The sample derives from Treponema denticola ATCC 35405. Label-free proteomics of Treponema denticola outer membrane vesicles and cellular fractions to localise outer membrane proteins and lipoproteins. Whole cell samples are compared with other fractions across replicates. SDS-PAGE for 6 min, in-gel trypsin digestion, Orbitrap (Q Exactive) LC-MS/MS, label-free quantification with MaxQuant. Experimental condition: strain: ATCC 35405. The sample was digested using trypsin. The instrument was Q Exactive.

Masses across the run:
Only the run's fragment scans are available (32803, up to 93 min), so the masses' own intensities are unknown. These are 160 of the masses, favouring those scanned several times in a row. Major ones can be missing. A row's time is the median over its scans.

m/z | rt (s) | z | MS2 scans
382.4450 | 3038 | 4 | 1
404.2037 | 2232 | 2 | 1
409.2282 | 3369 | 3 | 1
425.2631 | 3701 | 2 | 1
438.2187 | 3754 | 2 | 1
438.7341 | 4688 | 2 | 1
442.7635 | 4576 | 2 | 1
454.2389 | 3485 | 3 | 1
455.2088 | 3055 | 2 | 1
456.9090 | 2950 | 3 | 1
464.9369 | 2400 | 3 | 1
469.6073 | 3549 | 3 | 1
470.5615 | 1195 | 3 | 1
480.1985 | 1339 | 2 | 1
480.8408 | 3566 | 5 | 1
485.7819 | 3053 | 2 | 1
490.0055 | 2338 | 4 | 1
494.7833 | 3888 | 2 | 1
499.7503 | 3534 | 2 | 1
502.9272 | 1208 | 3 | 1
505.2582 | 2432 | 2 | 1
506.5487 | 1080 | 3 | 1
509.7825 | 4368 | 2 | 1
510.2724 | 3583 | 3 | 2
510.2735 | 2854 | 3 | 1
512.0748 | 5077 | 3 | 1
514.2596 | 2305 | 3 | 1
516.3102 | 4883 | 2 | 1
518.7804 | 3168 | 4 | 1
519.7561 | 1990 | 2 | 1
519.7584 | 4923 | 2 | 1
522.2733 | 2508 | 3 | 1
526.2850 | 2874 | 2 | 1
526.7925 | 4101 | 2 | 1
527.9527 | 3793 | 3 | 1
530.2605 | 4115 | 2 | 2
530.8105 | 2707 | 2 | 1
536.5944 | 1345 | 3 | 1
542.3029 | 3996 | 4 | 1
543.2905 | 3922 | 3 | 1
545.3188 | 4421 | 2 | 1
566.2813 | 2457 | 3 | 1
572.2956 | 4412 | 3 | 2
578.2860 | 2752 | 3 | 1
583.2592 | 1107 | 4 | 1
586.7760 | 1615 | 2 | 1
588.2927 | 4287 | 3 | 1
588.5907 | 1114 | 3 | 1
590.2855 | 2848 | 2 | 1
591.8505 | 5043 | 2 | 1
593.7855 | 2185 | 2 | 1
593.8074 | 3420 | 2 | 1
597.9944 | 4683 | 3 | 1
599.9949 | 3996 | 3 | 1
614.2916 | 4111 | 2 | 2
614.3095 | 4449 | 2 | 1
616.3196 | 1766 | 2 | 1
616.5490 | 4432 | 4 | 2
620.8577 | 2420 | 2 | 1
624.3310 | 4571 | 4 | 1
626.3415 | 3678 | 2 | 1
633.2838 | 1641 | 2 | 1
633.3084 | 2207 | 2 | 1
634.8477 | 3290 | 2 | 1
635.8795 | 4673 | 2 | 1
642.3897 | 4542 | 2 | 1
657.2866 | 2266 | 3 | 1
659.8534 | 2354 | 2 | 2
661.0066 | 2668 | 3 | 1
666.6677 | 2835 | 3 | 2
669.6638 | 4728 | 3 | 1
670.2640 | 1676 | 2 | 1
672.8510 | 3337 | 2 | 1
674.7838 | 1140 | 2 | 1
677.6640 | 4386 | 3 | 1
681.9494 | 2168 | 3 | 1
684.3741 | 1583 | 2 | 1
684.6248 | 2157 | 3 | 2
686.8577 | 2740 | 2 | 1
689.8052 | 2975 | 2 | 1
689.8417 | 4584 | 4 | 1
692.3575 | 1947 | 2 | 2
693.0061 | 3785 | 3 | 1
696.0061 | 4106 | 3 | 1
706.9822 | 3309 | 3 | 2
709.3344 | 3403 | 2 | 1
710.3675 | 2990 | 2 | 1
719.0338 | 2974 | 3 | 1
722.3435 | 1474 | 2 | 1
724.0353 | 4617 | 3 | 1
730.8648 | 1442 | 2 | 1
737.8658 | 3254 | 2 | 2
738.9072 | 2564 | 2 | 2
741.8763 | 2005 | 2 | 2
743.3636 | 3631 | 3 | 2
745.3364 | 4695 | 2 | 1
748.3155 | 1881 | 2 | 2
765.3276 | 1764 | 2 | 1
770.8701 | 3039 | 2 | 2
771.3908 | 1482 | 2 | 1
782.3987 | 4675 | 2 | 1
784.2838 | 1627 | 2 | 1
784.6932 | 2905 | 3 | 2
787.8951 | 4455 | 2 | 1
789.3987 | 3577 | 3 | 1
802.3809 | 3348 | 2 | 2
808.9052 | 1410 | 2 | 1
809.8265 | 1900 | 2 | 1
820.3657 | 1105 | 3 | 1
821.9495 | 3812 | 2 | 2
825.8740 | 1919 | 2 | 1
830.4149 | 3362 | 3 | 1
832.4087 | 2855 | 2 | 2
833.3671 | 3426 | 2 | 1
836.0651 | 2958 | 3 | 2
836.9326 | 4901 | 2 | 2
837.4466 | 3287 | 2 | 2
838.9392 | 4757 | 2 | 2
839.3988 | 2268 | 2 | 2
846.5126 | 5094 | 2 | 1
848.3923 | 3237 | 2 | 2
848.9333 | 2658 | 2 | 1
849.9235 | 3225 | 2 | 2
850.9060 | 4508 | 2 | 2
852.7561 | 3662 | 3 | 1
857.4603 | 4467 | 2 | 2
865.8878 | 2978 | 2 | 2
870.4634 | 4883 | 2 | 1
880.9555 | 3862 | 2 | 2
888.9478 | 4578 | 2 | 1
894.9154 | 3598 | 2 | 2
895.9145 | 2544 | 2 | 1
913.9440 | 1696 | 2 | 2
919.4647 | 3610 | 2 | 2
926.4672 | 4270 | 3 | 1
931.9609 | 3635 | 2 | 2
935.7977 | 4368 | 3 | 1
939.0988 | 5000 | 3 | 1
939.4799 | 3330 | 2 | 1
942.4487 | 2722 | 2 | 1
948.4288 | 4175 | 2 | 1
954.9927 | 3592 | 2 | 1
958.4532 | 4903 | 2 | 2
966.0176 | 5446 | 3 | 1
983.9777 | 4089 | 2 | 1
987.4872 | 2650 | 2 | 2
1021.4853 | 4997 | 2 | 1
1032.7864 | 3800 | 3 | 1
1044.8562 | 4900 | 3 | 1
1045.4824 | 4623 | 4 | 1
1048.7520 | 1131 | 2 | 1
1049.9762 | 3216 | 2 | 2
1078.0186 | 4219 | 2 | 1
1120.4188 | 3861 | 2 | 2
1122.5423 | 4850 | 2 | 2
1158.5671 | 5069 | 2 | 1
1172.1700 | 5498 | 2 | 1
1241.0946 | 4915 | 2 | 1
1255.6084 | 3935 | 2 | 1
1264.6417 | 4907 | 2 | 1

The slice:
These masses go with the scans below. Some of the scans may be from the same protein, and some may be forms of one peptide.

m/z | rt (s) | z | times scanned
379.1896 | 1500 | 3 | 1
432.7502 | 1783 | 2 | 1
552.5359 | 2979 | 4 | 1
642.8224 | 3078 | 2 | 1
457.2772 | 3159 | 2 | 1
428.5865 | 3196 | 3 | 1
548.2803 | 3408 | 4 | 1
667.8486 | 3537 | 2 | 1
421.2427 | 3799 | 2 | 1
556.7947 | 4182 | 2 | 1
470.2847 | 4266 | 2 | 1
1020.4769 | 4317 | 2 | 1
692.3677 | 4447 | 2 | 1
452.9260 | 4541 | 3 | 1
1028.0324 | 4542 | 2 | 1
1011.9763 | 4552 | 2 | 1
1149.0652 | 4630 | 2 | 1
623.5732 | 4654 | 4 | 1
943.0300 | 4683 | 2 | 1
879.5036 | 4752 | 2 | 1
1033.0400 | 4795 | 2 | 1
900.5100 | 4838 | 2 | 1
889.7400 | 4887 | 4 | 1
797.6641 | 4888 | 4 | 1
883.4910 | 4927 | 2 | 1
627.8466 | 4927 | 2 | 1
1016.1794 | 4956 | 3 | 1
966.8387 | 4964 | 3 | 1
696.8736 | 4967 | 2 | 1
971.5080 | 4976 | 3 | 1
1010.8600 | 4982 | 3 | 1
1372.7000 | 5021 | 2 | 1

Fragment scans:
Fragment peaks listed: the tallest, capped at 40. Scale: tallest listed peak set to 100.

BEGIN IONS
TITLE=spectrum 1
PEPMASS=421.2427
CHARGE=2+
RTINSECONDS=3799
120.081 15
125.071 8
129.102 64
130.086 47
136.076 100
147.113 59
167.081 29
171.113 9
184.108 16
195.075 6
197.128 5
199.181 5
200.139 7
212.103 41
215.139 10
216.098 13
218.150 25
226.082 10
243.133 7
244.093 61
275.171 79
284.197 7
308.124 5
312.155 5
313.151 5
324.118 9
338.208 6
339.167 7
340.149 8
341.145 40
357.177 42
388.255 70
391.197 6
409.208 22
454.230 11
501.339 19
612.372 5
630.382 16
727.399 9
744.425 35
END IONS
Proposed sequence: NPELLQK
Probability correct: 75%
Competing matches: PNELLQK (confidence 25%)
From: Antitoxin (TDE_2050, Q73L16), if the peptide is right
Ion assignments (best match): 147.113 (y1), 275.171 (y2), 388.255 (y3), 501.339 (y4), 630.382 (y5), 212.103 (b2), 341.145 (b3), 454.230 (b4), 129.102 (y1-H2O), 130.086 (y1-NH3), 612.372 (y5-H2O), 195.075 (b2-NH3), 324.118 (b3-NH3), 184.108 (a2), 313.151 (a3), 215.139 (int. EL-CO), 243.133 (int. EL)

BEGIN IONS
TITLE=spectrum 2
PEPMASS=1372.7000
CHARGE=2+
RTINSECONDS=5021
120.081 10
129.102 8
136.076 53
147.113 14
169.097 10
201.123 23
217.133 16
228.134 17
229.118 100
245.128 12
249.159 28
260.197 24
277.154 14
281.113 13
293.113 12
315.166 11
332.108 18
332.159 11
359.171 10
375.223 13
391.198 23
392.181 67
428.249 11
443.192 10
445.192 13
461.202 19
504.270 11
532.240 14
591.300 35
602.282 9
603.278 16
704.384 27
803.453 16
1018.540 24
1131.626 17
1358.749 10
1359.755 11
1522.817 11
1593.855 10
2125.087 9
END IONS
Proposed sequence: VEYINPFSEAAYNILSQVLSEDIK via the M+2 peak
Probability correct: 65%
Competing matches: VEYINPFSEAAYN[Deamidated]ILSQVLSEDIK via the M+1 peak (confidence 30%)
From: Chemotaxis protein CheX (cheX, F7IW81)
Ion assignments (best match): 147.113 (y1), 260.197 (y2), 375.223 (y3), 504.270 (y4), 591.300 (y5), 704.384 (y6), 803.453 (y7), 1018.540 (y9), 1131.626 (y10), 1358.749 (y12), 229.118 (b2), 392.181 (b3), 129.102 (y1-H2O), 602.282 (b5-NH3), 201.123 (a2), 217.133 (int. PF-CO), 228.134 (int. IN), 245.128 (int. PF), 249.159 (int. YI-CO), 277.154 (int. YI), 293.113 (int. EY), 315.166 (int. SQV), 332.108 (int. SED), 332.159 (int. PFS), 359.171 (int. NPF), 391.198 (int. YIN), 428.249 (int. NILS), 445.192 (int. LSED), 461.202 (int. PFSE), 532.240 (int. PFSEA), 603.278 (int. PFSEAA), 120.081 (immonium F), 136.076 (immonium Y), 1359.755 (y12 M+1)

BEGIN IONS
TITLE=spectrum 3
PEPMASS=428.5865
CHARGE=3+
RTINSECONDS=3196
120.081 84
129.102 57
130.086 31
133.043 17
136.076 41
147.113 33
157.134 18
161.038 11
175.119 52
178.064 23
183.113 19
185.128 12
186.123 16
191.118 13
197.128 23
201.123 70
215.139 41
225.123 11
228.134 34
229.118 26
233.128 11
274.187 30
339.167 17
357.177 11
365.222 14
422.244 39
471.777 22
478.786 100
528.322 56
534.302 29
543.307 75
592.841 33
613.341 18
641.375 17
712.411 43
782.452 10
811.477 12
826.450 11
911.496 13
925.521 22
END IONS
Proposed sequence: VEINVAIRDRV
Probability correct: 95%
From: Chemotaxis protein CheX (cheX, F7IW81)
Ion assignments: 274.187 (y2), 365.222 (y6 2+), 471.777 (y8 2+), 528.322 (y9 2+), 592.841 (y10 2+), 229.118 (b2), 641.375 (y5-NH3), 712.411 (y6-NH3), 811.477 (y7-NH3), 925.521 (y8-NH3), 201.123 (a2), 339.167 (int. EIN-H2O), 357.177 (int. EIN)

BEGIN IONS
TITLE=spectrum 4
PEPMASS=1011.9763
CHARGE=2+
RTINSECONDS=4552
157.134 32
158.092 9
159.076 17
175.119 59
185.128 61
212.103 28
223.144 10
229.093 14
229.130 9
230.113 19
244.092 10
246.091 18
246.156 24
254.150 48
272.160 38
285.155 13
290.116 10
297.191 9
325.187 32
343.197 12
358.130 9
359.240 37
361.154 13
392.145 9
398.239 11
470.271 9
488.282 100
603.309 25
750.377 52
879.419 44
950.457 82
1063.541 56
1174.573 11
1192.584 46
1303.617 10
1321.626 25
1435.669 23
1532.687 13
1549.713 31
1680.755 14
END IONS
Proposed sequence: IASAMNNEELAEFDELAR
Probability correct: 99%
From: Chemotaxis protein CheX (cheX, F7IW81)
Ion assignments: 175.119 (y1), 246.156 (y2), 359.240 (y3), 488.282 (y4), 603.309 (y5), 750.377 (y6), 879.419 (y7), 950.457 (y8), 1063.541 (y9), 1192.584 (y10), 1321.626 (y11), 1435.669 (y12), 1549.713 (y13), 1680.755 (y14), 185.128 (b2), 272.160 (b3), 343.197 (b4), 158.092 (y1-NH3), 229.130 (y2-NH3), 470.271 (y4-H2O), 1174.573 (y10-H2O), 1303.617 (y11-H2O), 1532.687 (y13-NH3), 254.150 (b3-H2O), 325.187 (b4-H2O), 157.134 (a2), 159.076 (int. AS), 212.103 (int. ASA-H2O), 229.093 (int. NN), 230.113 (int. ASA), 244.092 (int. NE), 246.091 (int. MN), 290.116 (int. SAM), 361.154 (int. ASAM), 392.145 (int. EFD)

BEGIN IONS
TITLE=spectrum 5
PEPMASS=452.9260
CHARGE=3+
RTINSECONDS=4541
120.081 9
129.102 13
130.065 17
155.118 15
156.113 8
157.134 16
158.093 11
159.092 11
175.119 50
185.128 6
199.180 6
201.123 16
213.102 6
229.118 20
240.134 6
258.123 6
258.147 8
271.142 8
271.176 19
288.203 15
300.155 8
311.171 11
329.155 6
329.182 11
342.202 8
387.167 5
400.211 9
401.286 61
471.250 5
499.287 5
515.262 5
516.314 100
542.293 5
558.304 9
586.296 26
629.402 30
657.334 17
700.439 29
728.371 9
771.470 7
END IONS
Proposed sequence: KEAWAAAIDLLR
Probability correct: 99%
From: Oligopeptide/dipeptide ABC transporter, ATP-binding protein (TDE_1068, F7IU52)
Ion assignments: 175.119 (y1), 288.203 (y2), 401.286 (y3), 516.314 (y4), 629.402 (y5), 700.439 (y6), 771.470 (y7), 258.147 (b2), 329.182 (b3), 515.262 (b4), 586.296 (b5), 657.334 (b6), 728.371 (b7), 158.093 (y1-NH3), 271.176 (y2-NH3), 499.287 (y4-NH3), 240.134 (b2-H2O), 311.171 (b3-H2O), 558.304 (a5), 157.134 (int. AI-CO), 185.128 (int. AI), 201.123 (int. ID-CO), 229.118 (int. ID), 258.123 (int. AW), 300.155 (int. AID), 342.202 (int. IDL), 387.167 (int. EAW), 159.092 (immonium W)

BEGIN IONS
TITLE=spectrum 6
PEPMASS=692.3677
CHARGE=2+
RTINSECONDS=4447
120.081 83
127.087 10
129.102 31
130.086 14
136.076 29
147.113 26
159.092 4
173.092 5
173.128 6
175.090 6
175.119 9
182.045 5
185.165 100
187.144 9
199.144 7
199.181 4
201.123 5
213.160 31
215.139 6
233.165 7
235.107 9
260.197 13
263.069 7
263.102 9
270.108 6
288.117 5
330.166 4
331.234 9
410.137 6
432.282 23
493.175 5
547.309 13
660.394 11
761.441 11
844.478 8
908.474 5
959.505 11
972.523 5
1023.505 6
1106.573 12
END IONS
Proposed sequence: VIFDM[Oxidation]TLDTALK via the M+1 peak
Probability correct: 99%
From: Chemotaxis protein CheX (cheX, F7IW81)
Ion assignments: 147.113 (y1), 260.197 (y2), 331.234 (y3), 432.282 (y4), 547.309 (y5), 660.394 (y6), 761.441 (y7), 908.474 (y8), 1023.505 (y9), 213.160 (b2), 129.102 (y1-H2O), 130.086 (y1-NH3), 844.478 (y8-CH4SO), 959.505 (y9-CH4SO), 1106.573 (y10-CH4SO), 185.165 (a2), 173.092 (int. TA), 187.144 (int. TL-CO), 215.139 (int. TL), 235.107 (int. FD-CO), 263.069 (int. DM[Oxidation]), 263.102 (int. FD), 270.108 (int. DTA-H2O), 288.117 (int. DTA), 330.166 (int. TLD), 410.137 (int. FDM[Oxidation]), 120.081 (immonium F)

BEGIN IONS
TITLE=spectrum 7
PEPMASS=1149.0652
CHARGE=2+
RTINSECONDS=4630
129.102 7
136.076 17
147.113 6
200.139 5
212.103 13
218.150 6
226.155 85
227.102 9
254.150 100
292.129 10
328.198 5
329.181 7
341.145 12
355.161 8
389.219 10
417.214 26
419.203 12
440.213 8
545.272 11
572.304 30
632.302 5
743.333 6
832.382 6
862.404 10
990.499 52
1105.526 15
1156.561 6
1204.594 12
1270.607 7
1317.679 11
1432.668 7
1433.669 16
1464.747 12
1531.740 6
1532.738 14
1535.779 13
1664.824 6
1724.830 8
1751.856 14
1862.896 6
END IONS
Proposed sequence: IPNPENVVYNYPFQ[Deamidated]LSGGMR via the M+1 peak
Probability correct: 25%
Competing matches: IPNPENVVYNYPFQLSGGMR via the M+2 peak (confidence 20%); IPNPENVVYN[Deamidated]YPFQLSGGMR via the M+1 peak (confidence 10%)
From: Oligopeptide/dipeptide ABC transporter, ATP-binding protein (TDE_1068, F7IU52), if the peptide is right
Ion assignments (best match): 1156.561 (y10), 1270.607 (y11), 1433.669 (y12), 1532.738 (y13), 136.076 (immonium Y)

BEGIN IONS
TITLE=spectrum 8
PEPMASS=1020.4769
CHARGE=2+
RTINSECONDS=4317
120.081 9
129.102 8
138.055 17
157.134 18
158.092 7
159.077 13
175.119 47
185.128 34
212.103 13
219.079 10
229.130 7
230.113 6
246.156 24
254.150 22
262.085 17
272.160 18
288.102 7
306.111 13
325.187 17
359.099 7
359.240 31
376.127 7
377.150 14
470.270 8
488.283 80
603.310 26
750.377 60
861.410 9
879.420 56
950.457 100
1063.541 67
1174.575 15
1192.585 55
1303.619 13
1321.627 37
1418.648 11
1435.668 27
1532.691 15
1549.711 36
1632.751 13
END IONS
Proposed sequence: IASAM[Oxidation]NNEELAEFDELAR via the M+1 peak
Probability correct: 99%
From: Chemotaxis protein CheX (cheX, F7IW81)
Ion assignments: 175.119 (y1), 246.156 (y2), 359.240 (y3), 488.283 (y4), 603.310 (y5), 750.377 (y6), 879.420 (y7), 950.457 (y8), 1063.541 (y9), 1192.585 (y10), 1321.627 (y11), 1435.668 (y12), 1549.711 (y13), 185.128 (b2), 272.160 (b3), 158.092 (y1-NH3), 229.130 (y2-NH3), 470.270 (y4-H2O), 861.410 (y7-H2O), 1174.575 (y10-H2O), 1303.619 (y11-H2O), 1532.691 (y13-NH3), 1632.751 (y14-CH4SO), 254.150 (b3-H2O), 325.187 (b4-H2O), 157.134 (a2), 159.077 (int. AS), 212.103 (int. ASA-H2O), 219.079 (int. AM[Oxidation]), 230.113 (int. ASA), 262.085 (int. M[Oxidation]N), 288.102 (int. SAM[Oxidation]-H2O), 306.111 (int. SAM[Oxidation]), 376.127 (int. M[Oxidation]NN), 377.150 (int. ASAM[Oxidation]), 120.081 (immonium F)

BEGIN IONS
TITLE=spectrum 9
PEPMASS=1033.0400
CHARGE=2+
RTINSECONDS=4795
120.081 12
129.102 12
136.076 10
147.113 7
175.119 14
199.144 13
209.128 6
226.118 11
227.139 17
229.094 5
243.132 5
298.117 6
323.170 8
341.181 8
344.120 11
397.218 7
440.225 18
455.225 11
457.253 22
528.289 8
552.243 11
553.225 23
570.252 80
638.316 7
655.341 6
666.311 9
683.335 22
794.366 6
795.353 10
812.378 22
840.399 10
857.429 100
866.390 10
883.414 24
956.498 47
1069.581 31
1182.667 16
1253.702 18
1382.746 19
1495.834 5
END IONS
Proposed sequence: [Delta:H(2)C(2)]-ISNNDIEALIVPMTAPQGR
Probability correct: 70%
From: Chemotaxis protein CheX (cheX, F7IW81), if the peptide is right
Ion assignments: 175.119 (y1), 457.253 (y4), 528.289 (y5), 857.429 (y8), 956.498 (y9), 1069.581 (y10), 1182.667 (y11), 1253.702 (y12), 1382.746 (y13), 1495.834 (y14), 227.139 (b2), 341.181 (b3), 455.225 (b4), 570.252 (b5), 683.335 (b6), 812.378 (b7), 883.414 (b8), 440.225 (y4-NH3), 840.399 (y8-NH3), 209.128 (b2-H2O), 323.170 (b3-H2O), 552.243 (b5-H2O), 553.225 (b5-NH3), 666.311 (b6-NH3), 794.366 (b7-H2O), 795.353 (b7-NH3), 866.390 (b8-NH3), 199.144 (a2), 655.341 (a6), 226.118 (int. PQ), 229.094 (int. NN), 243.132 (int. IE), 344.120 (int. NND)

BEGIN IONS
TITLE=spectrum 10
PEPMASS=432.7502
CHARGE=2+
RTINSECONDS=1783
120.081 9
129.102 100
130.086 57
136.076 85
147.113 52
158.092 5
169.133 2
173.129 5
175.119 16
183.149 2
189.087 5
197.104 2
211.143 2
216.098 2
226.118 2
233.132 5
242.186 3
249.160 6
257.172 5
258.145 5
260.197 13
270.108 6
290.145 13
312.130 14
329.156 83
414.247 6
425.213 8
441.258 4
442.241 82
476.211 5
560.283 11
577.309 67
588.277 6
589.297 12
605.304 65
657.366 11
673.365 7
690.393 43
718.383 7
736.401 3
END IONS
Proposed sequence: RGDLYLK
Probability correct: 90%
From: Chemotaxis protein CheX (cheX, F7IW81)
Ion assignments: 147.113 (y1), 260.197 (y2), 329.156 (b3), 442.241 (b4), 605.304 (b5), 718.383 (b6), 129.102 (y1-H2O), 130.086 (y1-NH3), 242.186 (y2-H2O), 197.104 (b2-NH3), 312.130 (b3-NH3), 425.213 (b4-NH3), 588.277 (b5-NH3), 414.247 (a4), 577.309 (a5), 690.393 (a6), 136.076 (immonium Y)

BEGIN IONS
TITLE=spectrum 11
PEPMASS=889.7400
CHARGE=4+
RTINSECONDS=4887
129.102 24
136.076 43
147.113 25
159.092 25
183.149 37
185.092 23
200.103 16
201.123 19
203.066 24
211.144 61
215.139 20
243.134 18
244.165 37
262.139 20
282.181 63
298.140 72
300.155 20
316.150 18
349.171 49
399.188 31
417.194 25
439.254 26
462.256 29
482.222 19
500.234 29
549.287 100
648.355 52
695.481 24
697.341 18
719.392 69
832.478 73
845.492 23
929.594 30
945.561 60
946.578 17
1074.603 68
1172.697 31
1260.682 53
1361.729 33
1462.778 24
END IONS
Proposed sequence: EGLLESIPLLDEEVEYLAQIQGSVPHPLKLPK via the M+1 peak
Probability correct: 55%
From: Oligopeptide/dipeptide ABC transporter, ATP-binding protein (TDE_1068, F7IU52), if the peptide is right
Ion assignments: 147.113 (y1), 244.165 (y2), 695.481 (y6), 929.594 (y8), 300.155 (b3), 129.102 (y1-H2O), 136.076 (immonium Y)

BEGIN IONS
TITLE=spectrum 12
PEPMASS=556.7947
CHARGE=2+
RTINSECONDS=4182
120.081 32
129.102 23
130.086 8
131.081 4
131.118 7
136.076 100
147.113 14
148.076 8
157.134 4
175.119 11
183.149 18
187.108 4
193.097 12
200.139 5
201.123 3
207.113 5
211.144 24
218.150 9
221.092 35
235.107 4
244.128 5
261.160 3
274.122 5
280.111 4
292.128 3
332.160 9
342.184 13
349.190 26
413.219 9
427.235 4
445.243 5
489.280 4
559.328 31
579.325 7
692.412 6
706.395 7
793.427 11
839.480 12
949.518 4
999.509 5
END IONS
Proposed sequence: YGVSFPIMAK
Probability correct: 99%
From: Glutathione peroxidase (TDE_1729, Q73LY3)
Ion assignments: 147.113 (y1), 218.150 (y2), 349.190 (y3), 559.328 (y5), 706.395 (y6), 793.427 (y7), 949.518 (y9), 221.092 (b2), 129.102 (y1-H2O), 130.086 (y1-NH3), 200.139 (y2-H2O), 201.123 (y2-NH3), 332.160 (y3-NH3), 445.243 (y4-NH3), 193.097 (a2), 183.149 (int. PI-CO), 187.108 (int. VS), 207.113 (int. SF-CO), 211.144 (int. PI), 235.107 (int. SF), 244.128 (int. GVS), 342.184 (int. PIM), 413.219 (int. PIMA), 120.081 (immonium F), 136.076 (immonium Y)

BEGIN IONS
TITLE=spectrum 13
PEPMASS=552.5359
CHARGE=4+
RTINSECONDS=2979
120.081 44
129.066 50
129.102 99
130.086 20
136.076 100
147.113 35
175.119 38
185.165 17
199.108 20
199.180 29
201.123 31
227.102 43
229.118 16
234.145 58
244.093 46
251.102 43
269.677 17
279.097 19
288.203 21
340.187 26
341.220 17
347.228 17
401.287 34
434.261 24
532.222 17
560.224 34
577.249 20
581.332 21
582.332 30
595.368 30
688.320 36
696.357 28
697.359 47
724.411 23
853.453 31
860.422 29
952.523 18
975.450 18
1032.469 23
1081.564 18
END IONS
Proposed sequence: C[Carbamidomethyl]RNEKPELVEVEEGHLIR
Probability correct: 99%
From: Oligopeptide/dipeptide ABC transporter, ATP-binding protein (TDE_1068, F7IU52)
Ion assignments: 175.119 (y1), 288.203 (y2), 401.287 (y3), 269.677 (y4 2+), 595.368 (y5), 724.411 (y6), 853.453 (y7), 952.523 (y8), 1081.564 (y9), 560.224 (b4), 688.320 (b5), 340.187 (int. PEL)

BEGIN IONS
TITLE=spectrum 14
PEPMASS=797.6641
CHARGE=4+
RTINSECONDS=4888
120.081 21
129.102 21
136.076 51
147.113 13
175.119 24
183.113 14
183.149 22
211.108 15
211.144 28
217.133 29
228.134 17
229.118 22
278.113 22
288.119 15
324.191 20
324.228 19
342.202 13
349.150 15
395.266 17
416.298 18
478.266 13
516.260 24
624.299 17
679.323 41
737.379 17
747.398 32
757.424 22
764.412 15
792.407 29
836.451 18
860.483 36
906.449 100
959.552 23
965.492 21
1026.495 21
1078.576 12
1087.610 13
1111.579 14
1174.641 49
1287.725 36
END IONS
Proposed sequence: MRVEYINPFSEAAYNILSQVLSEDIKR via the M+2 peak
Probability correct: 90%
From: Chemotaxis protein CheX (cheX, F7IW81)
Ion assignments: 175.119 (y1), 416.298 (y3), 747.398 (y6), 860.483 (y7), 959.552 (y8), 1087.610 (y9), 1174.641 (y10), 1287.725 (y11), 516.260 (b4), 679.323 (b5), 792.407 (b6), 906.449 (b7), 764.412 (a6), 211.108 (int. VE-H2O), 228.134 (int. IN), 229.118 (int. VE), 278.113 (int. YN), 288.119 (int. SEA), 349.150 (int. AYN), 120.081 (immonium F), 136.076 (immonium Y)

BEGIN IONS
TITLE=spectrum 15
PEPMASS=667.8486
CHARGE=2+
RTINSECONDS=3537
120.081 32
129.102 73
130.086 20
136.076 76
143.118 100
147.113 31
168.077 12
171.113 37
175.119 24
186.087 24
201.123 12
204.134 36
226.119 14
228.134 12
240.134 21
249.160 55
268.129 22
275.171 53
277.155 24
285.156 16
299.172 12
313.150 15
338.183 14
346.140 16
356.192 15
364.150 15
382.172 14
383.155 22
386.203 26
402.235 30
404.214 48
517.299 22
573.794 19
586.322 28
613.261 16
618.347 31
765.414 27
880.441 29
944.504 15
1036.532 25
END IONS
Proposed sequence: AVQGVDFTIEAGK
Probability correct: 99%
From: Oligopeptide/dipeptide ABC transporter, ATP-binding protein (TDE_1068, F7IU52)
Ion assignments: 147.113 (y1), 204.134 (y2), 275.171 (y3), 404.214 (y4), 517.299 (y5), 618.347 (y6), 765.414 (y7), 880.441 (y8), 1036.532 (y10), 171.113 (b2), 299.172 (b3), 356.192 (b4), 129.102 (y1-H2O), 130.086 (y1-NH3), 386.203 (y4-H2O), 573.794 (y11-H2O 2+), 338.183 (b4-H2O), 143.118 (a2), 186.087 (int. QG), 228.134 (int. VQ), 285.156 (int. VQG), 346.140 (int. DFT-H2O), 364.150 (int. DFT), 120.081 (immonium F)

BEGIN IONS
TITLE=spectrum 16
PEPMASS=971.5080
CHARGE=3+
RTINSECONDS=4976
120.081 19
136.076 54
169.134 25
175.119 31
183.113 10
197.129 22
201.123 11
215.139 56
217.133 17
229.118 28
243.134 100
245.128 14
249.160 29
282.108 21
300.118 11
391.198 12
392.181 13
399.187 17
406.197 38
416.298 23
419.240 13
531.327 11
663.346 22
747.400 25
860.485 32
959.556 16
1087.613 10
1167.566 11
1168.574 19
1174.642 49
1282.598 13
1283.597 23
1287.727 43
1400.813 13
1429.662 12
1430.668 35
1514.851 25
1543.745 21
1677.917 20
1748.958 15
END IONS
Proposed sequence: VE[Methyl]YINPFSEAAYNILSQVLSEDIKR
Probability correct: 65%
Competing matches: VEYINPFSE[Methyl]AAYNILSQVLSEDIKR (confidence 20%)
From: Chemotaxis protein CheX (cheX, F7IW81)
Ion assignments (best match): 175.119 (y1), 416.298 (y3), 531.327 (y4), 747.400 (y6), 860.485 (y7), 959.556 (y8), 1087.613 (y9), 1174.642 (y10), 1287.727 (y11), 1400.813 (y12), 1514.851 (y13), 1677.917 (y14), 1748.958 (y15), 243.134 (b2), 406.197 (b3), 215.139 (a2), 183.113 (int. LS-H2O), 201.123 (int. LS), 217.133 (int. PF-CO), 229.118 (int. DI), 245.128 (int. PF), 391.198 (int. YIN), 120.081 (immonium F), 136.076 (immonium Y)

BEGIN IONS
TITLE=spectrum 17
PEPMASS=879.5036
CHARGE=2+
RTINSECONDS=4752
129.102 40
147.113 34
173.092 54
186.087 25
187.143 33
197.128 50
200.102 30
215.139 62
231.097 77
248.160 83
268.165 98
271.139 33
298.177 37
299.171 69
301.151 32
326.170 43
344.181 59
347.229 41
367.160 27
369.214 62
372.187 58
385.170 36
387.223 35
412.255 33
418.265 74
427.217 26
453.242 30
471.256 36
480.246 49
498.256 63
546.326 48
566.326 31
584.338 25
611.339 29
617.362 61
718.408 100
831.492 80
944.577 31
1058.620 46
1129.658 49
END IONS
Proposed sequence: ATITELANLITAQAVTK
Probability correct: 99%
From: Chemotaxis protein CheX (cheX, F7IW81)
Ion assignments: 147.113 (y1), 248.160 (y2), 347.229 (y3), 418.265 (y4), 546.326 (y5), 617.362 (y6), 718.408 (y7), 831.492 (y8), 944.577 (y9), 1058.620 (y10), 1129.658 (y11), 173.092 (b2), 387.223 (b4), 129.102 (y1-H2O), 268.165 (b3-H2O), 369.214 (b4-H2O), 498.256 (b5-H2O), 611.339 (b6-H2O), 186.087 (int. AN), 187.143 (int. TI-CO), 197.128 (int. TI-H2O), 200.102 (int. AQ), 215.139 (int. TI), 231.097 (int. TE), 271.139 (int. AQA), 299.171 (int. LAN), 301.151 (int. TAQ), 326.170 (int. ITE-H2O), 344.181 (int. ITE), 372.187 (int. TAQA), 412.255 (int. LANL)

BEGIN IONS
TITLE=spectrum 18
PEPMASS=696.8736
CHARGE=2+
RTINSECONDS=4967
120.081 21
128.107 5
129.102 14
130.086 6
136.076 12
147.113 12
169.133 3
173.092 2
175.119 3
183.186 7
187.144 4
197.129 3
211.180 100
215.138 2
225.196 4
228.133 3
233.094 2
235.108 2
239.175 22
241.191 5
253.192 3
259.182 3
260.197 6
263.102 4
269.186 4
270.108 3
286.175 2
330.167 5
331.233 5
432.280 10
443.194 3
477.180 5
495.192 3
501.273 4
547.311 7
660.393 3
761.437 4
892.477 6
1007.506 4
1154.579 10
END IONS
Proposed sequence: [Delta:H(2)C(2)]-VIFDMTLDTALK
Probability correct: 85%
From: Chemotaxis protein CheX (cheX, F7IW81)
Ion assignments: 147.113 (y1), 260.197 (y2), 331.233 (y3), 432.280 (y4), 547.311 (y5), 660.393 (y6), 761.437 (y7), 892.477 (y8), 1007.506 (y9), 1154.579 (y10), 239.175 (b2), 501.273 (b4), 129.102 (y1-H2O), 130.086 (y1-NH3), 211.180 (a2), 173.092 (int. TA), 187.144 (int. TL-CO), 197.129 (int. TL-H2O), 215.138 (int. TL), 233.094 (int. MT), 235.108 (int. FD-CO), 263.102 (int. FD), 286.175 (int. TAL), 330.167 (int. TLD), 495.192 (int. FDMT), 120.081 (immonium F)

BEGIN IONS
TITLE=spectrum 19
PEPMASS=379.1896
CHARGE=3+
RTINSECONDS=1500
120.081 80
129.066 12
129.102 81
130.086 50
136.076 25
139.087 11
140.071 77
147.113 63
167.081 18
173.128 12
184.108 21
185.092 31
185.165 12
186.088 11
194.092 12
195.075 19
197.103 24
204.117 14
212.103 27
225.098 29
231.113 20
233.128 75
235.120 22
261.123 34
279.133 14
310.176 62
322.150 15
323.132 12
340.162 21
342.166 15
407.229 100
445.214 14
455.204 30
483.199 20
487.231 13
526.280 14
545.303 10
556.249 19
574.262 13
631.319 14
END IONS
Proposed sequence: QTQFSHPYK
Probability correct: 99%
From: Oligopeptide/dipeptide ABC transporter, ATP-binding protein (TDE_1068, F7IU52)
Ion assignments: 147.113 (y1), 310.176 (y2), 407.229 (y3), 204.117 (y3 2+), 631.319 (y5), 129.102 (y1-H2O), 130.086 (y1-NH3), 526.280 (y4-H2O), 445.214 (y7-NH3 2+), 212.103 (b2-H2O), 340.162 (b3-H2O), 487.231 (b4-H2O), 574.262 (b5-H2O), 197.103 (int. SH-CO), 225.098 (int. SH), 233.128 (int. PY-CO), 235.120 (int. HP), 261.123 (int. PY), 322.150 (int. SHP), 120.081 (immonium F), 136.076 (immonium Y)

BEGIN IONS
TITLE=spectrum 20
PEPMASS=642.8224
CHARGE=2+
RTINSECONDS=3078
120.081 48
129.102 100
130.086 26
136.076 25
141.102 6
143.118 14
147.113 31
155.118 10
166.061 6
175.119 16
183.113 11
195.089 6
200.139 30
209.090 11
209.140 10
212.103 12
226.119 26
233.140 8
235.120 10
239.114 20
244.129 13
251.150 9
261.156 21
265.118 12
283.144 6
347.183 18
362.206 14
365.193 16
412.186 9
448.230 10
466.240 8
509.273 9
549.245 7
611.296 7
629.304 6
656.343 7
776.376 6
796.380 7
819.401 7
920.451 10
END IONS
Proposed sequence: NLHTYFFTNK
Probability correct: 99%
From: Oligopeptide/dipeptide ABC transporter, ATP-binding protein (TDE_1068, F7IU52)
Ion assignments: 147.113 (y1), 261.156 (y2), 362.206 (y3), 509.273 (y4), 656.343 (y5), 819.401 (y6), 920.451 (y7), 365.193 (b3), 466.240 (b4), 629.304 (b5), 776.376 (b6), 129.102 (y1-H2O), 130.086 (y1-NH3), 244.129 (y2-NH3), 347.183 (b3-H2O), 448.230 (b4-H2O), 611.296 (b5-H2O), 200.139 (a2), 239.114 (int. HT), 251.150 (int. LH), 265.118 (int. TY), 412.186 (int. TYF), 549.245 (int. HTYF), 120.081 (immonium F), 136.076 (immonium Y)

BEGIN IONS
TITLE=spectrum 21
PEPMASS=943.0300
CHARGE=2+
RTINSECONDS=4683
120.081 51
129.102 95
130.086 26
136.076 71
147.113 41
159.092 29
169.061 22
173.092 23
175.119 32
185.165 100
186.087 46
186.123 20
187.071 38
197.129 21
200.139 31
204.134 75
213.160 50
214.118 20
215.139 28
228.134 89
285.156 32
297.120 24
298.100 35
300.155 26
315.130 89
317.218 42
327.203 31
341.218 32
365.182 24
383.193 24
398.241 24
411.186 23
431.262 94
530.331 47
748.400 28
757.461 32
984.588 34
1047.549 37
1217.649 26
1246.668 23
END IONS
Proposed sequence: IVQGEINFGGINLVNLGK
Probability correct: 99%
From: Oligopeptide/dipeptide ABC transporter, ATP-binding protein (TDE_1068, F7IU52)
Ion assignments: 147.113 (y1), 204.134 (y2), 317.218 (y3), 431.262 (y4), 530.331 (y5), 757.461 (y7), 984.588 (y10), 213.160 (b2), 341.218 (b3), 398.241 (b4), 129.102 (y1-H2O), 130.086 (y1-NH3), 186.123 (y2-H2O), 185.165 (a2), 228.134 (int. GGI), 285.156 (int. VQG), 297.120 (int. QGE-H2O), 300.155 (int. GEI), 315.130 (int. QGE), 327.203 (int. NLV), 120.081 (immonium F)

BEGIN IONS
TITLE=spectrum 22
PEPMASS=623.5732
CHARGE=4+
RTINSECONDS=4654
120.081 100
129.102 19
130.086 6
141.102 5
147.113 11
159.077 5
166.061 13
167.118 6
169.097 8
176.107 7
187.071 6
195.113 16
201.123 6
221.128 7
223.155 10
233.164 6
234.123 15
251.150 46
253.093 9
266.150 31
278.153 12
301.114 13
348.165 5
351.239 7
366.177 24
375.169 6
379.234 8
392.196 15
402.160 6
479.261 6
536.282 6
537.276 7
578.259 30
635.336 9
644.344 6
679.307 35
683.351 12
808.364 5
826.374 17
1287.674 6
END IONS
Proposed sequence: LHDLGFKFDLTPPALFTGENMK
Probability correct: 99%
From: Chemotaxis protein CheX (cheX, F7IW81)
Ion assignments: 147.113 (y1), 278.153 (y2), 392.196 (y3), 578.259 (y5), 679.307 (y6), 826.374 (y7), 251.150 (b2), 366.177 (b3), 479.261 (b4), 536.282 (b5), 683.351 (b6), 537.276 (b9 2+), 1287.674 (b11), 644.344 (b11 2+), 129.102 (y1-H2O), 130.086 (y1-NH3), 375.169 (y3-NH3), 808.364 (y7-H2O), 348.165 (b3-H2O), 635.336 (b11-H2O 2+), 223.155 (a2), 141.102 (int. PA-CO), 159.077 (int. TG), 167.118 (int. PP-CO), 169.097 (int. PA), 187.071 (int. GE), 195.113 (int. PP), 253.093 (int. HD), 266.150 (int. PPA), 301.114 (int. GEN), 379.234 (int. PPAL), 402.160 (int. TGEN), 120.081 (immonium F)

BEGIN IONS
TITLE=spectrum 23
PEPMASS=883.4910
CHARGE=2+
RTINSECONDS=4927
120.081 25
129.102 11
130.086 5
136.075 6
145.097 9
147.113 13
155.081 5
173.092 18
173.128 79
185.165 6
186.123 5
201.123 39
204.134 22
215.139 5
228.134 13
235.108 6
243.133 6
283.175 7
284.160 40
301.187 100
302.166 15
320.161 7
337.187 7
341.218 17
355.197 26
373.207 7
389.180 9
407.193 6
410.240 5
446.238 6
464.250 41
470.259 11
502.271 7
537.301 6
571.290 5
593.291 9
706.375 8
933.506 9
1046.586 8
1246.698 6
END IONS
Proposed sequence: SITAFSILNLLEYPGK
Probability correct: 99%
From: Oligopeptide/dipeptide ABC transporter, ATP-binding protein (TDE_1068, F7IU52)
Ion assignments: 147.113 (y1), 204.134 (y2), 301.187 (y3), 464.250 (y4), 593.291 (y5), 706.375 (y6), 933.506 (y8), 1046.586 (y9), 1246.698 (y11), 201.123 (b2), 373.207 (b4), 129.102 (y1-H2O), 130.086 (y1-NH3), 186.123 (y2-H2O), 283.175 (y3-H2O), 446.238 (y4-H2O), 284.160 (b3-H2O), 355.197 (b4-H2O), 173.128 (a2), 145.097 (int. TA-CO), 155.081 (int. PG), 173.092 (int. TA), 215.139 (int. IT), 228.134 (int. LN), 235.108 (int. FS), 243.133 (int. LE), 320.161 (int. TAF), 341.218 (int. ILN), 407.193 (int. TAFS), 470.259 (int. NLLE), 120.081 (immonium F), 136.075 (immonium Y)

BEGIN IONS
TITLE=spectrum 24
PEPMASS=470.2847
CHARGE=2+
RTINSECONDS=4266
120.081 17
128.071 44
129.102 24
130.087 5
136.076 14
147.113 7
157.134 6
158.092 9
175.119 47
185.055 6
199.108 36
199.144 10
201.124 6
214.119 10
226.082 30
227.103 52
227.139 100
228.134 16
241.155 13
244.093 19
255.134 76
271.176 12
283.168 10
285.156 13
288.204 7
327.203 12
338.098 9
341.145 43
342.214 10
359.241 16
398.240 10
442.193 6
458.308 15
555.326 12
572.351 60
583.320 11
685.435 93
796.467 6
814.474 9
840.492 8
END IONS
Proposed sequence: [Delta:H(2)C(2)]-VEINVAIR
Probability correct: 90%
From: Chemotaxis protein CheX (cheX, F7IW81)
Ion assignments: 175.119 (y1), 288.204 (y2), 359.241 (y3), 458.308 (y4), 572.351 (y5), 685.435 (y6), 814.474 (y7), 255.134 (b2), 158.092 (y1-NH3), 271.176 (y2-NH3), 342.214 (y3-NH3), 555.326 (y5-NH3), 796.467 (y7-H2O), 227.139 (a2), 214.119 (int. NV), 228.134 (int. IN), 285.156 (int. NVA), 327.203 (int. INV), 398.240 (int. INVA)

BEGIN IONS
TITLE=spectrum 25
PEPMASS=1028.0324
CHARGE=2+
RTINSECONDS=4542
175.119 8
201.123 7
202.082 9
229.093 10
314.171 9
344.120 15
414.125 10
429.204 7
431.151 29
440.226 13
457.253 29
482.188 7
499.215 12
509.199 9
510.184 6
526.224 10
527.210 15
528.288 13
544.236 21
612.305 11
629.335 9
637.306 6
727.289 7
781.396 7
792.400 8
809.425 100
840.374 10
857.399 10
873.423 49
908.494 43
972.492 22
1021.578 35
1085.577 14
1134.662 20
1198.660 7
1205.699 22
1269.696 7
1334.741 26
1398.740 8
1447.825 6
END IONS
Proposed sequence: ISNNDIEALIVPM[Oxidation]TAPQGR
Probability correct: 99%
From: Chemotaxis protein CheX (cheX, F7IW81)
Ion assignments: 175.119 (y1), 457.253 (y4), 528.288 (y5), 629.335 (y6), 873.423 (y8), 972.492 (y9), 1085.577 (y10), 1198.660 (y11), 1269.696 (y12), 1398.740 (y13), 201.123 (b2), 429.204 (b4), 544.236 (b5), 857.399 (b8), 440.226 (y4-NH3), 612.305 (y6-NH3), 809.425 (y8-CH4SO), 908.494 (y9-CH4SO), 1021.578 (y10-CH4SO), 1134.662 (y11-CH4SO), 1205.699 (y12-CH4SO), 1334.741 (y13-CH4SO), 1447.825 (y14-CH4SO), 526.224 (b5-H2O), 527.210 (b5-NH3), 840.374 (b8-NH3), 202.082 (int. SN), 229.093 (int. NN), 314.171 (int. IEA), 344.120 (int. NND), 431.151 (int. SNND)

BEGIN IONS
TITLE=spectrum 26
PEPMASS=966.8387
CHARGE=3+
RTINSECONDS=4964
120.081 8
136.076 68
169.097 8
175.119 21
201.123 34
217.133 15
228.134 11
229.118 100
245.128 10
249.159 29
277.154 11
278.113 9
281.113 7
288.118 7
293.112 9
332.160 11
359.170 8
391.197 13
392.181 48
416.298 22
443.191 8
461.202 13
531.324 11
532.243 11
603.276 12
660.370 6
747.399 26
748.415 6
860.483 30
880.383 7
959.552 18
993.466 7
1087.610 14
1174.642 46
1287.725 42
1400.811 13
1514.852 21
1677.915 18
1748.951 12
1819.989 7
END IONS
Proposed sequence: VEYINPFSEAAYNILSQVLSEDIKR
Probability correct: 99%
From: Chemotaxis protein CheX (cheX, F7IW81)
Ion assignments: 175.119 (y1), 416.298 (y3), 531.324 (y4), 660.370 (y5), 747.399 (y6), 860.483 (y7), 959.552 (y8), 1087.610 (y9), 1174.642 (y10), 1287.725 (y11), 1400.811 (y12), 1514.852 (y13), 1677.915 (y14), 1748.951 (y15), 1819.989 (y16), 229.118 (b2), 392.181 (b3), 201.123 (a2), 217.133 (int. PF-CO), 228.134 (int. IN), 245.128 (int. PF), 249.159 (int. YI-CO), 277.154 (int. YI), 278.113 (int. YN), 288.118 (int. SEA), 293.112 (int. EY), 332.160 (int. PFS), 359.170 (int. NPF), 391.197 (int. YIN), 461.202 (int. PFSE), 532.243 (int. PFSEA), 603.276 (int. PFSEAA), 120.081 (immonium F), 136.076 (immonium Y)

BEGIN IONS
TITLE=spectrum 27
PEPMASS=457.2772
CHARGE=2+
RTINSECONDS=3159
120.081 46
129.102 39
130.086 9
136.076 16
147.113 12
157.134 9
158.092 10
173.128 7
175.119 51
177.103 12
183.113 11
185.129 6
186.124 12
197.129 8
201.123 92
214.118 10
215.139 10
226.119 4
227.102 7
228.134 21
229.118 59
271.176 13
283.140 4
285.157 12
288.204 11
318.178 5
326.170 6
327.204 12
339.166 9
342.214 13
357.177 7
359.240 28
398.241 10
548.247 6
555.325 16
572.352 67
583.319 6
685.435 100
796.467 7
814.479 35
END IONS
Compared with scan 24, this peptide measures about 26.01 Da lighter. The peaks in common include scan 24's y1, y2, y3, y5, y6 and y7. Moved by the same mass: scan 24's b2 to 229.118.
Proposed sequence: VEINVAIR
Probability correct: 99%
From: Chemotaxis protein CheX (cheX, F7IW81)
Ion assignments: 175.119 (y1), 288.204 (y2), 359.240 (y3), 572.352 (y5), 685.435 (y6), 814.479 (y7), 229.118 (b2), 158.092 (y1-NH3), 271.176 (y2-NH3), 342.214 (y3-NH3), 555.325 (y5-NH3), 796.467 (y7-H2O), 201.123 (a2), 157.134 (int. AI-CO), 185.129 (int. AI), 186.124 (int. NV-CO), 214.118 (int. NV), 228.134 (int. IN), 285.157 (int. NVA), 327.204 (int. INV), 339.166 (int. EIN-H2O), 357.177 (int. EIN), 398.241 (int. INVA)

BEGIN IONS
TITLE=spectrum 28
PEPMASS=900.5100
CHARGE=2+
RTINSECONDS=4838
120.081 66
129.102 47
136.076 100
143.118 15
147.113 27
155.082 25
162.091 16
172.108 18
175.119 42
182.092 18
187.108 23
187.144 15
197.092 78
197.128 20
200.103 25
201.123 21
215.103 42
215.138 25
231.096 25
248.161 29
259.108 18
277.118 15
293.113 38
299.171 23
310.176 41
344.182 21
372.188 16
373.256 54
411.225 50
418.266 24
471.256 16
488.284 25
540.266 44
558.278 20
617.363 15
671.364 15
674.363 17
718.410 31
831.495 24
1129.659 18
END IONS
Against scan 17, the neutral mass is about 42.01 Da heavier. Shared peaks include that scan's y1, y2, y4, y6, y7, y8 and y11. Shifted by that mass: scan 17's b2 to 215.103.
Proposed sequence: [Acetyl]-ATITELANLITAQAVTK
Probability correct: 90%
From: Chemotaxis protein CheX (cheX, F7IW81)
Ion assignments: 147.113 (y1), 248.161 (y2), 418.266 (y4), 617.363 (y6), 718.410 (y7), 831.495 (y8), 1129.659 (y11), 215.103 (b2), 558.278 (b5), 671.364 (b6), 129.102 (y1-H2O), 197.092 (b2-H2O), 310.176 (b3-H2O), 411.225 (b4-H2O), 540.266 (b5-H2O), 187.108 (a2), 172.108 (int. AQ-CO), 187.144 (int. TI-CO), 197.128 (int. TI-H2O), 200.103 (int. AQ), 201.123 (int. VT), 215.138 (int. TI), 231.096 (int. TE), 299.171 (int. LAN), 344.182 (int. ITE), 372.188 (int. TAQA)

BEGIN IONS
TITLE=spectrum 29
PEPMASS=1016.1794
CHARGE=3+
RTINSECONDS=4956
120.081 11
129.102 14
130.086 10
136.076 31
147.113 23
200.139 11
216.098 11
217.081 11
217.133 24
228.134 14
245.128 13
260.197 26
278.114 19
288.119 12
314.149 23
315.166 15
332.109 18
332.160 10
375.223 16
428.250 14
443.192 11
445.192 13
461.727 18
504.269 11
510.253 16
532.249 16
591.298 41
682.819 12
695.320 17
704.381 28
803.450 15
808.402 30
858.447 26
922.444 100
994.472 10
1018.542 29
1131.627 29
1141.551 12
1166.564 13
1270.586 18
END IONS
Proposed sequence: M[Oxidation]RVEYINPFSEAAYNILSQVLSEDIK via the M+1 peak
Probability correct: 95%
From: Chemotaxis protein CheX (cheX, F7IW81)
Ion assignments: 147.113 (y1), 260.197 (y2), 375.223 (y3), 504.269 (y4), 591.298 (y5), 704.381 (y6), 803.450 (y7), 1018.542 (y9), 1131.627 (y10), 695.320 (b5), 808.402 (b6), 922.444 (b7), 461.727 (b7 2+), 510.253 (b8 2+), 1166.564 (b9), 129.102 (y1-H2O), 130.086 (y1-NH3), 858.447 (b7-CH4SO), 682.819 (b11-H2O 2+), 200.139 (int. IN-CO), 216.098 (int. SQ), 217.081 (int. SE), 217.133 (int. PF-CO), 228.134 (int. IN), 245.128 (int. PF), 278.114 (int. YN), 288.119 (int. SEA), 314.149 (int. PFS-H2O), 315.166 (int. SQV), 332.109 (int. SED), 332.160 (int. PFS), 428.250 (int. NILS), 445.192 (int. LSED), 120.081 (immonium F), 136.076 (immonium Y)

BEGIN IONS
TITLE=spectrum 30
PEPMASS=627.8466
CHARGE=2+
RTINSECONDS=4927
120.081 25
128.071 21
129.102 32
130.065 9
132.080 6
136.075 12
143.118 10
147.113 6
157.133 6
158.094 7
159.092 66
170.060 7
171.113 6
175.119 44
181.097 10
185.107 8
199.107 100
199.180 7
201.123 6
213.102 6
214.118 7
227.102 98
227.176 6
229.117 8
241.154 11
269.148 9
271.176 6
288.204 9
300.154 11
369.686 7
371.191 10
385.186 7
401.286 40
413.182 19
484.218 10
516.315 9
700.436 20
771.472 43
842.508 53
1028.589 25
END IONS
Against scan 5, this peptide measures about 102.08 Da lighter. The peaks in common include that scan's y1, y2, y3, y4, y6 and y7. Shifted by that mass: scan 5's b3 to 227.102 (b2 here), b4 to 413.182 (b3 here), b5 to 484.218 (b4 here).
Proposed sequence: [Delta:H(2)C(2)]-EAWAAAIDLLR
Probability correct: 90%
From: Oligopeptide/dipeptide ABC transporter, ATP-binding protein (TDE_1068, F7IU52)
Ion assignments: 175.119 (y1), 288.204 (y2), 401.286 (y3), 516.315 (y4), 700.436 (y6), 771.472 (y7), 842.508 (y8), 1028.589 (y9), 227.102 (b2), 413.182 (b3), 484.218 (b4), 158.094 (y1-NH3), 271.176 (y2-NH3), 128.071 (a1), 199.107 (a2), 385.186 (a3), 199.180 (int. LL-CO), 201.123 (int. ID-CO), 214.118 (int. AAA), 227.176 (int. LL), 229.117 (int. ID), 300.154 (int. AID), 371.191 (int. AAID), 159.092 (immonium W)

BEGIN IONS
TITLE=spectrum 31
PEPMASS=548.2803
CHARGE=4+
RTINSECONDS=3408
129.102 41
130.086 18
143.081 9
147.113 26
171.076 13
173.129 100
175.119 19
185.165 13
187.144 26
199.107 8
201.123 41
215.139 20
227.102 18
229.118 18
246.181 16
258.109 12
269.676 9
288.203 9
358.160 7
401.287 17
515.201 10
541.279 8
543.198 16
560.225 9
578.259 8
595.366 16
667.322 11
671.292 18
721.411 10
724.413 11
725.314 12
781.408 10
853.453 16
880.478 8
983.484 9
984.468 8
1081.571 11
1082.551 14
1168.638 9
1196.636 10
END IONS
Compared with scan 13, this peptide measures about 17.02 Da lighter. The peaks in common include scan 13's y1, y2, y3, y4 2+, y5, y6, y7 and y9. Shifted by that mass: scan 13's b4 to 543.198, b5 to 671.292.
Proposed sequence: C[Pyro-carbamidomethyl]RNEKPELVEVEEGHLIR
Probability correct: 70%
From: Oligopeptide/dipeptide ABC transporter, ATP-binding protein (TDE_1068, F7IU52), if the peptide is right
Ion assignments: 175.119 (y1), 288.203 (y2), 401.287 (y3), 269.676 (y4 2+), 595.366 (y5), 724.413 (y6), 853.453 (y7), 1081.571 (y9), 543.198 (b4), 671.292 (b5), 515.201 (a4), 358.160 (int. EVE)

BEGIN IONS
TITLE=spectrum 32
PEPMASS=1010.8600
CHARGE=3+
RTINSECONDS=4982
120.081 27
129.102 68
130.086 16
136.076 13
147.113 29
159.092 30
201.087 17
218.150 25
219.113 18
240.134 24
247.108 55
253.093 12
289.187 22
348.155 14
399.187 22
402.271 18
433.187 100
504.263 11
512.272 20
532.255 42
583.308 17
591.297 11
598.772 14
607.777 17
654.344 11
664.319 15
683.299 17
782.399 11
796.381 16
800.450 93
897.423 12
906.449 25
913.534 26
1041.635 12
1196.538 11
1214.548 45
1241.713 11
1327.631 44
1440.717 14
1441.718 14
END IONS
Proposed sequence: MRVEYINPFSEAAYNILSQVLSEDIK via the M+1 peak
Probability correct: 55%
Competing matches: MRVEYINPFSEAAYN[Deamidated]ILSQVLSEDIK (confidence 5%)
From: Chemotaxis protein CheX (cheX, F7IW81), if the peptide is right
Ion assignments (best match): 147.113 (y1), 504.263 (y4), 591.297 (y5), 906.449 (b7), 129.102 (y1-H2O), 130.086 (y1-NH3), 1440.717 (y25-H2O 2+), 120.081 (immonium F), 136.076 (immonium Y)

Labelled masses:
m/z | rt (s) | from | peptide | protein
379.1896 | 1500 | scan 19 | QTQFSHPYK | Oligopeptide/dipeptide ABC transporter, ATP-binding protein (F7IU52)
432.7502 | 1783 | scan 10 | RGDLYLK | cheX
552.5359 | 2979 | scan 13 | C[Carbamidomethyl]RNEKPELVEVEEGHLIR | Oligopeptide/dipeptide ABC transporter, ATP-binding protein (F7IU52)
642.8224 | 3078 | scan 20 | NLHTYFFTNK | Oligopeptide/dipeptide ABC transporter, ATP-binding protein (F7IU52)
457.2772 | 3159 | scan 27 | VEINVAIR | cheX
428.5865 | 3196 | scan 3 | VEINVAIRDRV | cheX
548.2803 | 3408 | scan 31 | C[Pyro-carbamidomethyl]RNEKPELVEVEEGHLIR (uncertain) | Oligopeptide/dipeptide ABC transporter, ATP-binding protein (F7IU52), if the peptide is right
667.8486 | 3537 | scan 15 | AVQGVDFTIEAGK | Oligopeptide/dipeptide ABC transporter, ATP-binding protein (F7IU52)
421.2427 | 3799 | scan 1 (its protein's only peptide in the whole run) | NPELLQK (uncertain) | Antitoxin (Q73L16), if the peptide is right (rests on one peptide)
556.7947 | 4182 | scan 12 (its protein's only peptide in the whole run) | YGVSFPIMAK | Glutathione peroxidase (Q73LY3) (rests on one peptide)
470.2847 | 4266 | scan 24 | [Delta:H(2)C(2)]-VEINVAIR | cheX
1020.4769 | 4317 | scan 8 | IASAM[Oxidation]NNEELAEFDELAR via the M+1 peak | cheX
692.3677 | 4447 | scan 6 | VIFDM[Oxidation]TLDTALK via the M+1 peak | cheX
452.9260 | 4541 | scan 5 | KEAWAAAIDLLR | Oligopeptide/dipeptide ABC transporter, ATP-binding protein (F7IU52)
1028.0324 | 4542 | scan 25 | ISNNDIEALIVPM[Oxidation]TAPQGR | cheX
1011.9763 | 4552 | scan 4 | IASAMNNEELAEFDELAR | cheX
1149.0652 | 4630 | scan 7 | IPNPENVVYNYPFQ[Deamidated]LSGGMR via the M+1 peak (only a guess) | Oligopeptide/dipeptide ABC transporter, ATP-binding protein (F7IU52), if the peptide is right
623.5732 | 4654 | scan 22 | LHDLGFKFDLTPPALFTGENMK | cheX
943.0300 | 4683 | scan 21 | IVQGEINFGGINLVNLGK | Oligopeptide/dipeptide ABC transporter, ATP-binding protein (F7IU52)
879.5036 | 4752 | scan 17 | ATITELANLITAQAVTK | cheX
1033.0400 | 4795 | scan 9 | [Delta:H(2)C(2)]-ISNNDIEALIVPMTAPQGR (uncertain) | cheX, if the peptide is right
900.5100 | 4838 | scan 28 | [Acetyl]-ATITELANLITAQAVTK | cheX
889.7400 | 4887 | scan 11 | EGLLESIPLLDEEVEYLAQIQGSVPHPLKLPK via the M+1 peak (uncertain) | Oligopeptide/dipeptide ABC transporter, ATP-binding protein (F7IU52), if the peptide is right
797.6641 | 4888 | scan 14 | MRVEYINPFSEAAYNILSQVLSEDIKR via the M+2 peak | cheX
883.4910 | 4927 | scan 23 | SITAFSILNLLEYPGK | Oligopeptide/dipeptide ABC transporter, ATP-binding protein (F7IU52)
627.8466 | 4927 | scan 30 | [Delta:H(2)C(2)]-EAWAAAIDLLR | Oligopeptide/dipeptide ABC transporter, ATP-binding protein (F7IU52)
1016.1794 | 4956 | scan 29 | M[Oxidation]RVEYINPFSEAAYNILSQVLSEDIK via the M+1 peak | cheX
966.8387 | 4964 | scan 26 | VEYINPFSEAAYNILSQVLSEDIKR | cheX
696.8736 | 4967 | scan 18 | [Delta:H(2)C(2)]-VIFDMTLDTALK | cheX
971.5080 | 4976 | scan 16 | VE[Methyl]YINPFSEAAYNILSQVLSEDIKR (site uncertain) | cheX
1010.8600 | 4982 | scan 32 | MRVEYINPFSEAAYNILSQVLSEDIK via the M+1 peak (uncertain) | cheX, if the peptide is right
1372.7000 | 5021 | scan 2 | VEYINPFSEAAYNILSQVLSEDIK via the M+2 peak (uncertain) | cheX

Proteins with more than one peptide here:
- Scans 2, 3, 4, 6, 8, 10, 14, 16, 17, 18, 22, 24, 25, 26, 27, 28 and 29: 12 peptides of Chemotaxis protein CheX (cheX, F7IW81). These scans cover residues 1-33 and 56-154 of its 154 residues. Scans 9 and 32 may belong here too.
- Scans 5, 13, 15, 19, 20, 21, 23 and 30: 8 peptides of Oligopeptide/dipeptide ABC transporter, ATP-binding protein (TDE_1068, F7IU52). These scans cover residues 10-19, 24-36, 49-82, 127-138, 247-255 and 302-319 of its 330 residues. Scans 7, 11 and 31 may belong here too.